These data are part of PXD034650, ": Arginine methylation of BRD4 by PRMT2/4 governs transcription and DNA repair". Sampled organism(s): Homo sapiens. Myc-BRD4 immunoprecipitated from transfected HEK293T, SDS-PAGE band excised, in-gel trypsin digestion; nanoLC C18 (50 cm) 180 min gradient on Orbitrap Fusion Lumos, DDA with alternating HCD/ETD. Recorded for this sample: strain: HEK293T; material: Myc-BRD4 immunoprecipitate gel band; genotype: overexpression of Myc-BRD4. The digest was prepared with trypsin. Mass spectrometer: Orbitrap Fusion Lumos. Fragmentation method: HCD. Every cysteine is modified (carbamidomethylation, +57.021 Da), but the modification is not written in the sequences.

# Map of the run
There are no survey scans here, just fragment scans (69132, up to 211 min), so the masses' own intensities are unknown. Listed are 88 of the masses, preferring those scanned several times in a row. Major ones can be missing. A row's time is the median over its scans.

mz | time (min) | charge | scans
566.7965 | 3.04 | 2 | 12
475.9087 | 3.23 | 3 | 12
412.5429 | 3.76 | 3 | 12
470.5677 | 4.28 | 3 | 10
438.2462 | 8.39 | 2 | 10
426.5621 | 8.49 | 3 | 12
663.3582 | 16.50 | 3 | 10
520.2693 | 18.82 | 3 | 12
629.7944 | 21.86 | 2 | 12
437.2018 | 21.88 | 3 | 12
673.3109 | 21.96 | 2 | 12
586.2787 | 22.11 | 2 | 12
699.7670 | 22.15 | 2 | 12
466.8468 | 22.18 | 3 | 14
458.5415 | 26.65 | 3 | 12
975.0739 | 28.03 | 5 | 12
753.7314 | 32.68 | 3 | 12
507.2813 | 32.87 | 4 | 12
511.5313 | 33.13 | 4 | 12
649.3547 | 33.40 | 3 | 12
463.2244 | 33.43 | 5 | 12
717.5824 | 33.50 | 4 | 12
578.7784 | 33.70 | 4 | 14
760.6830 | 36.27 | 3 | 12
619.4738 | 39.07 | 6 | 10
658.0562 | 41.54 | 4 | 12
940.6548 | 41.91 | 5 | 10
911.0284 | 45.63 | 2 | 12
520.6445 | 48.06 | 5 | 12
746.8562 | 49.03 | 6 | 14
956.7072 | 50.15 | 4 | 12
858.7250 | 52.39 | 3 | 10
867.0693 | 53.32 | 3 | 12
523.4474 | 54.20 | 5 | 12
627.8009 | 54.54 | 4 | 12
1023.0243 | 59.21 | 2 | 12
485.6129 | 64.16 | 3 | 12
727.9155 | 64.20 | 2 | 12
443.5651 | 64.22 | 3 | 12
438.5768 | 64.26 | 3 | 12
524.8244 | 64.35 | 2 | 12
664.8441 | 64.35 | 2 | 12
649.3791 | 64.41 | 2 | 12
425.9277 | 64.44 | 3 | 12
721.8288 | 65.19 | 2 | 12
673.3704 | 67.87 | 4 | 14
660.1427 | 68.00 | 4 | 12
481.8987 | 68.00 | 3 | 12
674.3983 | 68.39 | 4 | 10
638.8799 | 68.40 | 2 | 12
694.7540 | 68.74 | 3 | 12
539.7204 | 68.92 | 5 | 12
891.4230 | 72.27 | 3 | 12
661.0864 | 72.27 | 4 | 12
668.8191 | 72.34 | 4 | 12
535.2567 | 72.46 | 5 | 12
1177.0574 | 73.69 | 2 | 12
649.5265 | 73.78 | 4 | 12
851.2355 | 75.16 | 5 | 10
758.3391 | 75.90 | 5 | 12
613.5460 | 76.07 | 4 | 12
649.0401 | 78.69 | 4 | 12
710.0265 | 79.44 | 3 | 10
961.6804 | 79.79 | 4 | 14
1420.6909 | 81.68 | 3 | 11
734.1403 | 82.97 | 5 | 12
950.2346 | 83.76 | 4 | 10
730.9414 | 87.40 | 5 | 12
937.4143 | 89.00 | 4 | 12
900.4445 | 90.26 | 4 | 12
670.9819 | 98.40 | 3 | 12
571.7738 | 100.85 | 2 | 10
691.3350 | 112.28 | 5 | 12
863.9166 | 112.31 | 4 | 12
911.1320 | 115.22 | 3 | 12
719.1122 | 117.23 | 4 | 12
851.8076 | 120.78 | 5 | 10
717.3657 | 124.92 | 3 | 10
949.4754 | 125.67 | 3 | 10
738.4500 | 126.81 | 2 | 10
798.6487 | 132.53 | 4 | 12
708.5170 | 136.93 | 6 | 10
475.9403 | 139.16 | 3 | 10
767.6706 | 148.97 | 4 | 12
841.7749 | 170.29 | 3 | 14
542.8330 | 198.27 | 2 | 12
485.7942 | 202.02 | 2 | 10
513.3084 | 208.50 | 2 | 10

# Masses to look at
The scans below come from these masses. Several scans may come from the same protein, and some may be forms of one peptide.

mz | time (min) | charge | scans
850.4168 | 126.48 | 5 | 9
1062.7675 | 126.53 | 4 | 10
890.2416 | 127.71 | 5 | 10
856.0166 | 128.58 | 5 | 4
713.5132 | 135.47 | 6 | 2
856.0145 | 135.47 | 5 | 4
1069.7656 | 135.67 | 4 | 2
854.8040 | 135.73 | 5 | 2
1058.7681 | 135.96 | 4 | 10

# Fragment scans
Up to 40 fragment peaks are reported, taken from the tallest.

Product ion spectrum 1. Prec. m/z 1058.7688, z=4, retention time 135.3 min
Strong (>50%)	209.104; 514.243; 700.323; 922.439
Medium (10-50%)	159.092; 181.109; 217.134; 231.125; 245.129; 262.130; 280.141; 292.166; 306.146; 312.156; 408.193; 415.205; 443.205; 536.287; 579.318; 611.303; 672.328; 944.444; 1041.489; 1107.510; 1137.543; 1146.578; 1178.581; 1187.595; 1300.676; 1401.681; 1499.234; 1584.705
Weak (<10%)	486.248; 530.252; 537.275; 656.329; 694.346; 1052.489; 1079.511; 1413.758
What it could be:
1. HAAYAWPFYKPVDVEALGLHDYCDIIKHPMDMSTIK - probable
Protein: Bromodomain-containing protein 4 (BRD4, O60885)
Fragment ions:
y8 922.44
b6 700.32
b2 209.10
b5 514.24
internal YK 292.17
a6 672.33
internal PF 245.13
b3-H2O 262.13
y5 579.32
b4 443.21
y26^2 1499.23
b3 280.14
internal PFYK 536.29
a2 181.11
internal PFY 408.19
b8 944.44
internal PVD 312.16
y10 1187.60
b9 1107.51
y9-H2O 1041.49
imm(W) 159.09
internal AAY 306.15
internal PF-CO 217.13
y19^2 1137.54
internal PVDVEA 611.30
y11 1300.68
a5 486.25
y6 694.35
a9 1079.51
y9^2 530.25
y12 1413.76
y17^2 1052.49

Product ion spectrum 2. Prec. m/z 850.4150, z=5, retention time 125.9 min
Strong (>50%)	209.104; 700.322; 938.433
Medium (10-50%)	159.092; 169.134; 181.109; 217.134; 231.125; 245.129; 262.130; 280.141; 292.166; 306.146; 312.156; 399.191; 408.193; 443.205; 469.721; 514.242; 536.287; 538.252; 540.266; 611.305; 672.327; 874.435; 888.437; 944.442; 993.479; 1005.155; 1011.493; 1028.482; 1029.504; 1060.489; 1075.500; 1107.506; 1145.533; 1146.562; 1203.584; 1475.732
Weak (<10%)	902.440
Compared with scan 1, this peptide measures about 15.99 Da heavier. Shared peaks include scan 1's b2, b3, b4, b5, b6, b8 and b9. Moved by the same mass, divided by the ion's charge: that scan's y8 to 938.43, y9^2 to 538.25, y10 to 1203.58, y17^2 to 1060.49, y19^2 to 1145.53.
What it could be:
1. HAAYAWPFYKPVDVEALGLHDYCDIIKHPMDM[+15.9949]STIK - uncertain
2. HAAYAWPFYKPVDVEALGLHDYCDIIKHPM[+15.9949]DMSTIK - uncertain
Protein: Bromodomain-containing protein 4 (BRD4, O60885)
Fragment ions for the first candidate:
b6 700.32
y8 938.43
b2 209.10
y8-CH4SO 874.44
b5 514.24
b8 944.44
internal YK 292.17
b9 1107.51
y9 1075.50
internal PVD 312.16
a6 672.33
a2 181.11
imm(W) 159.09
internal PFYK 536.29
internal PF 245.13
y9-CH4SO 1011.49
internal PFY 408.19
y9^2 538.25
internal AAY 306.15
y26^3 1005.16
b7^2 399.19
y17^2 1060.49
b4 443.21
internal PVDVEA 611.31
y10 1203.58
b3 280.14
y19^2 1145.53
internal PF-CO 217.13
b3-H2O 262.13
y17-CH4SO^2 1028.48
internal PVDVE 540.27
y8^2 469.72

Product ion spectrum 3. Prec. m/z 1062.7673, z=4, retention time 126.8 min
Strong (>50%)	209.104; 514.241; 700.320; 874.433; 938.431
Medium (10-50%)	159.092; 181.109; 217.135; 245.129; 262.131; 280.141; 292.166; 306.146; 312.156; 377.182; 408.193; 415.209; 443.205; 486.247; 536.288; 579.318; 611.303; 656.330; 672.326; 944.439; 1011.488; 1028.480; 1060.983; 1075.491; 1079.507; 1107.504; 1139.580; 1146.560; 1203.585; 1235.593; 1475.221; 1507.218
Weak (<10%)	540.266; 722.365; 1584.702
Relative to scan 1, this peptide measures about 15.99 Da heavier. The peaks in common include scan 1's b2, b3, b4, b5, b6, b8, b9 and y5. Shifted by that mass, divided by the ion's charge: that scan's y8 to 938.43, y10 to 1203.59, y26^2 to 1507.22.
What it could be:
1. HAAYAWPFYKPVDVEALGLHDYCDIIKHPM[+15.9949]DMSTIK - favoured
2. HAAYAWPFYKPVDVEALGLHDYCDIIKHPMDM[+15.9949]STIK - outside chance
Protein: Bromodomain-containing protein 4 (BRD4, O60885)
Fragment ions for the first candidate:
b6 700.32
b2 209.10
b5 514.24
y8-CH4SO 874.43
y8 938.43
a6 672.33
internal YK 292.17
internal PF 245.13
b3-H2O 262.13
b4 443.21
a2 181.11
internal PFY 408.19
y9 1075.49
internal PFYK 536.29
b9 1107.50
b3 280.14
b8 944.44
internal PVD 312.16
y9-CH4SO 1011.49
y26-CH4SO^2 1475.22
y26^2 1507.22
a5 486.25
internal AAY 306.15
imm(W) 159.09
internal PVDVEA 611.30
y10 1203.59
a4 415.21
internal PF-CO 217.14
y5 579.32
b10 1235.59
internal AAYA 377.18
a9 1079.51
internal PVDVE 540.27

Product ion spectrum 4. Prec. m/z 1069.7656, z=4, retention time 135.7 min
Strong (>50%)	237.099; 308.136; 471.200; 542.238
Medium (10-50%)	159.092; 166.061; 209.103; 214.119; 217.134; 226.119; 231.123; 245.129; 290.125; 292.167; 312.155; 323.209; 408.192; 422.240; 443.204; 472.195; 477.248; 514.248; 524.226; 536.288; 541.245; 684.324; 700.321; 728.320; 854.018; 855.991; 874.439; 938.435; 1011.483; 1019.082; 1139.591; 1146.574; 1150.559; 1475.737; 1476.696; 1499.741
What it could be:
1. [+27.9949]-HAAYAWPFYKPVDVEALGLHDYCDIIKHPMDM[+15.9949]STIK - outside chance
2. [+27.9949]-HAAYAWPFYKPVDVEALGLHDYCDIIKHPM[+15.9949]DMSTIK - outside chance
Protein: Bromodomain-containing protein 4 (BRD4, O60885), if the peptide is right
Fragment ions for the first candidate:
b5 542.24
b3 308.14
b4 471.20
b2 237.10
internal PF 245.13
y8 938.44
y8-CH4SO 874.44
internal PFY 408.19
internal YK 292.17
a6 700.32
b6 728.32
a2 209.10
a4 443.20
b1 166.06
internal PVD 312.16
internal PF-CO 217.13
internal PFYK 536.29
b3-H2O 290.13
b5-H2O 524.23
imm(W) 159.09
y10-CH4SO 1139.59

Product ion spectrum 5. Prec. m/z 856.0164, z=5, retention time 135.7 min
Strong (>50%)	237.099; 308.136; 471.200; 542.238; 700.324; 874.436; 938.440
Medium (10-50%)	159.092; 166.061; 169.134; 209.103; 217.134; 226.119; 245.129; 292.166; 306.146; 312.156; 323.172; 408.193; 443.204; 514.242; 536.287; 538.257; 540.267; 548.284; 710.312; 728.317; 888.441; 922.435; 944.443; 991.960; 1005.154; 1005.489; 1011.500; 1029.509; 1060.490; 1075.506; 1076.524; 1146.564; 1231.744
What it could be:
1. [+27.9949]-HAAYAWPFYKPVDVEALGLHDYCDIIKHPMDM[+15.9949]STIK - outside chance
2. [+27.9949]-HAAYAWPFYKPVDVEALGLHDYCDIIKHPM[+15.9949]DMSTIK - outside chance
Protein: Bromodomain-containing protein 4 (BRD4, O60885), if the peptide is right
Fragment ions for the first candidate:
b5 542.24
y8 938.44
b2 237.10
b3 308.14
y8-CH4SO 874.44
b4 471.20
a6 700.32
y26^3 iso1 1005.49
b6 728.32
internal YK 292.17
b1 166.06
imm(W) 159.09
internal PF 245.13
a2 209.10
internal PFYK 536.29
internal PVD 312.16
y9 1075.51
y17^2 1060.49
internal PFY 408.19
y9-CH4SO 1011.50
internal PF-CO 217.13
a4 443.20
a5 514.24
internal AAY 306.15
y26^3 1005.15
y9^2 538.26
y16^2 991.96
b6-H2O 710.31
internal PVDVE 540.27

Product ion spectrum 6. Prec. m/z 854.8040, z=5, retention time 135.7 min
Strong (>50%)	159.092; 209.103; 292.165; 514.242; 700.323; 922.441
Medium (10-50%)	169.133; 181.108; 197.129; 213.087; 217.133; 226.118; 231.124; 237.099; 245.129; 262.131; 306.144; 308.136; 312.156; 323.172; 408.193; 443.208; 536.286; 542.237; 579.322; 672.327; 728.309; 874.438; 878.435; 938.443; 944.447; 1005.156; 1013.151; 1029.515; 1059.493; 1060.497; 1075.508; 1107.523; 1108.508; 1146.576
What it could be:
1. HAAYAWPFYKPVDVEALGLHDYCDIIKHPMDMSTIK, carrying a calcium ion in place of two protons (+37.947 Da) at an undetermined site - uncertain
Protein: Bromodomain-containing protein 4 (BRD4, O60885), if the peptide is right
Fragment ions:
b6 700.32
b2 209.10
y8 922.44
imm(W) 159.09
internal YK 292.17
b5 514.24
internal PF 245.13
internal PFYK 536.29
internal PF-CO 217.13
b8 944.45
internal PFY 408.19
a6 672.33
internal PV 197.13
a2 181.11
b19-NH3^2 1075.51
internal PV-CO 169.13
y9 iso1 1060.50
internal AAY 306.14
y5 579.32
b9 1107.52
b4 443.21
b3-H2O 262.13
y9 1059.49

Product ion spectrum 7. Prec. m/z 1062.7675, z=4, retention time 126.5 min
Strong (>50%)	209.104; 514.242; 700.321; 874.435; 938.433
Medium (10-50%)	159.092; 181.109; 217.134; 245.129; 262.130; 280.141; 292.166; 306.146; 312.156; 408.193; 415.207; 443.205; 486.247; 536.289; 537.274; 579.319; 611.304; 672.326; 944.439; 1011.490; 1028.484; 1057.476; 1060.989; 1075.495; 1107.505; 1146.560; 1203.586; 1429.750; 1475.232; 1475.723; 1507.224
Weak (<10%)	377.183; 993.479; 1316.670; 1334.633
Against scan 1, this peptide measures about 15.99 Da heavier. Recurring here: scan 1's b2, b3, b4, b5, b6, b8, b9 and y5. Shifted by that mass, divided by the ion's charge: that scan's y8 to 938.43, y10 to 1203.59, y11 to 1316.67, y12 to 1429.75, y26^2 to 1507.22.
What it could be:
1. HAAYAWPFYKPVDVEALGLHDYCDIIKHPM[+15.9949]DMSTIK - favoured
2. HAAYAWPFYKPVDVEALGLHDYCDIIKHPMDM[+15.9949]STIK - outside chance
Protein: Bromodomain-containing protein 4 (BRD4, O60885)
Fragment ions for the first candidate:
b6 700.32
b2 209.10
b5 514.24
y8-CH4SO 874.44
y8 938.43
internal YK 292.17
a6 672.33
internal PF 245.13
b4 443.21
b3-H2O 262.13
internal PFY 408.19
y26-CH4SO^2 iso1 1475.72
a2 181.11
b3 280.14
y9 1075.50
internal PFYK 536.29
b9 1107.51
b8 944.44
y9-CH4SO 1011.49
imm(W) 159.09
y26^2 1507.22
internal PVD 312.16
y5 579.32
internal AAY 306.15
y10 1203.59
internal PVDVEA 611.30
a5 486.25
internal PF-CO 217.13
y26-CH4SO^2 1475.23
y12 1429.75
y9-H2O 1057.48
a4 415.21
internal AAYA 377.18
y11 1316.67

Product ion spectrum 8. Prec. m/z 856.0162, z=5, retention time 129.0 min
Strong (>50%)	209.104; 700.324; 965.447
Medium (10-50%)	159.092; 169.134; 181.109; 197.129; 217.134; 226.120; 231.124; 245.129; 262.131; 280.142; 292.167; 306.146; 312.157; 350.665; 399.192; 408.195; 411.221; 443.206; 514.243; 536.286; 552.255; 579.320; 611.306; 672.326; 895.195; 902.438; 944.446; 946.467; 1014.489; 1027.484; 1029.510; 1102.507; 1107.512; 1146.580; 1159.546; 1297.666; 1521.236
What it could be:
1. HAAYAWPFYKPVDVEALGLHDYCDIIKHPM[+15.9949]DMS[+27.9949]TIK - outside chance
2. HAAYAWPFYKPVDVEALGLHDYCDIIKHPMDM[+15.9949]S[+27.9949]TIK - outside chance
3. HAAYAWPFYKPVDVEALGLHDYCDIIKHPMDM[+15.9949]ST[+27.9949]IK - outside chance
Protein: Bromodomain-containing protein 4 (BRD4, O60885), if the peptide is right
Fragment ions for the first candidate:
b6 700.32
b2 209.10
b5 514.24
b8 944.45
internal YK 292.17
imm(W) 159.09
internal PVD 312.16
b9 1107.51
y26^3 1014.49
internal PF 245.13
a6 672.33
a2 181.11
internal PFY 408.20
internal PVDVEA 611.31
internal PFYK 536.29
internal PV-CO 169.13
internal PF-CO 217.13
b4 443.21
b3-H2O 262.13
b7^2 399.19
internal AAY 306.15
y19^2 1159.55
internal PV 197.13
b3 280.14
y26^2 1521.24
y8-CH4SO 902.44
b6^2 350.67

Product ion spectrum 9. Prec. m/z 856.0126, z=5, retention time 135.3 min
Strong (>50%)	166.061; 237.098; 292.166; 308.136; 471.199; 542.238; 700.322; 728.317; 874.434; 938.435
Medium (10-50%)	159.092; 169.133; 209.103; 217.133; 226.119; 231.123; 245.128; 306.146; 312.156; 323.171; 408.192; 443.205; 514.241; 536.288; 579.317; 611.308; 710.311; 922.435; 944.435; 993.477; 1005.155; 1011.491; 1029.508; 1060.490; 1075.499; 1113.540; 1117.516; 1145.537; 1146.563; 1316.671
What it could be:
1. [+27.9949]-HAAYAWPFYKPVDVEALGLHDYCDIIKHPM[+15.9949]DMSTIK - outside chance
Protein: Bromodomain-containing protein 4 (BRD4, O60885), if the peptide is right
Fragment ions:
b5 542.24
y8 938.44
b3 308.14
b2 237.10
b4 471.20
y8-CH4SO 874.43
a6 700.32
internal YK 292.17
b6 728.32
b1 166.06
a2 209.10
internal PVD 312.16
imm(W) 159.09
internal PF 245.13
internal PFY 408.19
y26^3 1005.16
y9 1075.50
a5 514.24
internal PFYK 536.29
y17^2 1060.49
a4 443.21
y9-CH4SO 1011.49
internal PVDVEA 611.31
b6-H2O 710.31
internal PF-CO 217.13
internal AAY 306.15
y5 579.32
y19^2 1145.54
b28^3 1113.54
y11 1316.67

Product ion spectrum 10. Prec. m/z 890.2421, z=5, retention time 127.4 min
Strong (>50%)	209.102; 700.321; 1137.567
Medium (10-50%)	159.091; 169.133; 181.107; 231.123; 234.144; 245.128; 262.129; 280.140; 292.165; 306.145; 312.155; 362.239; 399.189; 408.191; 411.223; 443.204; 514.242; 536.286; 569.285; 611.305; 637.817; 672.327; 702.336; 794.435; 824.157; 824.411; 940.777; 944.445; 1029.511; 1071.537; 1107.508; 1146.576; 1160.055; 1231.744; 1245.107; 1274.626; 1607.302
Compared with scan 1, the neutral mass is about 215.13 Da heavier. Shared peaks include that scan's b2, b3, b4, b5, b6, b8 and b9. Moved by the same mass, divided by the ion's charge: scan 1's y5 to 794.44 (y7 here), y8 to 1137.57 (y10 here), y9^2 to 637.82 (y11^2 here), y17^2 to 1160.06 (y19^2 here), y19^2 to 1245.11 (y21^2 here).
What it could be:
1. HAAYAWPFYKPVDVEALGLHDYCDIIKHPMDMSTIKSK - probable
Protein: Bromodomain-containing protein 4 (BRD4, O60885)
Fragment ions:
b6 700.32
y10 1137.57
b2 209.10
b5 514.24
b8 944.45
b9 1107.51
internal YK 292.17
y2 234.14
internal PVD 312.16
a2 181.11
y11 1274.63
imm(W) 159.09
internal PF 245.13
y28^3 1071.54
y3 362.24
internal PFY 408.19
internal PFYK 536.29
a6 672.33
b7^2 399.19
internal AAY 306.15
b3 280.14
internal PVDVEA 611.31
y11^2 637.82
b4 443.20
y19^2 1160.06
b3-H2O 262.13
internal PVDV 411.22
y7 794.44
y10^2 569.29
y21^2 1245.11

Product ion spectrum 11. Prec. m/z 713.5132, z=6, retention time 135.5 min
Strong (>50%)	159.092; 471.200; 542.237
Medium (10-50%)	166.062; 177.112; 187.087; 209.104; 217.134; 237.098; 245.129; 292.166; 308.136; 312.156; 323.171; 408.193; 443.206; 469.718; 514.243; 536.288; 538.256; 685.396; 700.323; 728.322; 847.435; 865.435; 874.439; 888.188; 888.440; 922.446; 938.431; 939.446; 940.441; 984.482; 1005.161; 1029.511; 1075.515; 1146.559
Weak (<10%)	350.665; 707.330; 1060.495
What it could be:
1. [+27.9949]-HAAYAWPFYKPVDVEALGLHDYCDIIKHPMDM[+15.9949]STIK - outside chance
2. [+27.9949]-HAAYAWPFYKPVDVEALGLHDYCDIIKHPM[+15.9949]DMSTIK - outside chance
Protein: Bromodomain-containing protein 4 (BRD4, O60885), if the peptide is right
Fragment ions for the first candidate:
imm(W) 159.09
b5 542.24
b4 471.20
b3 308.14
a5 514.24
y8 938.43
internal PF 245.13
internal PF-CO 217.13
internal PFY 408.19
y8-CH4SO 874.44
internal YK 292.17
a4 443.21
a6 700.32
b6 728.32
a2 209.10
b2 237.10
internal PVD 312.16
y9^2 538.26
y26^3 1005.16
b1 166.06
y8^2 469.72
internal PFYK 536.29
y17^3 707.33
y17^2 1060.50

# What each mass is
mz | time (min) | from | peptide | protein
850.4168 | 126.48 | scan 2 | HAAYAWPFYKPVDVEALGLHDYCDIIKHPMDM[+15.9949]STIK (site uncertain) | BRD4
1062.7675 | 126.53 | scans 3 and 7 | HAAYAWPFYKPVDVEALGLHDYCDIIKHPM[+15.9949]DMSTIK (site uncertain) | BRD4
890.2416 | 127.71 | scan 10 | HAAYAWPFYKPVDVEALGLHDYCDIIKHPMDMSTIKSK | BRD4
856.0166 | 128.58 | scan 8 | HAAYAWPFYKPVDVEALGLHDYCDIIKHPM[+15.9949]DMS[+27.9949]TIK (only a guess) | BRD4, if the peptide is right
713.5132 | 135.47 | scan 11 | [+27.9949]-HAAYAWPFYKPVDVEALGLHDYCDIIKHPMDM[+15.9949]STIK (only a guess) | BRD4, if the peptide is right
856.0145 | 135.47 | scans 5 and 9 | [+27.9949]-HAAYAWPFYKPVDVEALGLHDYCDIIKHPM[+15.9949]DMSTIK (only a guess) | BRD4, if the peptide is right
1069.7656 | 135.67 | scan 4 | [+27.9949]-HAAYAWPFYKPVDVEALGLHDYCDIIKHPMDM[+15.9949]STIK (only a guess) | BRD4, if the peptide is right
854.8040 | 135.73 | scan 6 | HAAYAWPFYKPVDVEALGLHDYCDIIKHPMDMSTIK + a calcium ion in place of two protons (+37.947 Da) (site open) (only a guess) | BRD4, if the peptide is right
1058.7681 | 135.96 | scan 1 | HAAYAWPFYKPVDVEALGLHDYCDIIKHPMDMSTIK | BRD4

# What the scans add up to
- Scans 1, 2, 3, 7 and 10: 2 peptides of Bromodomain-containing protein 4 (BRD4, O60885). These scans cover residues 369-406 of its 1362 residues. Scans 4, 5, 6, 8, 9 and 11 may belong here too.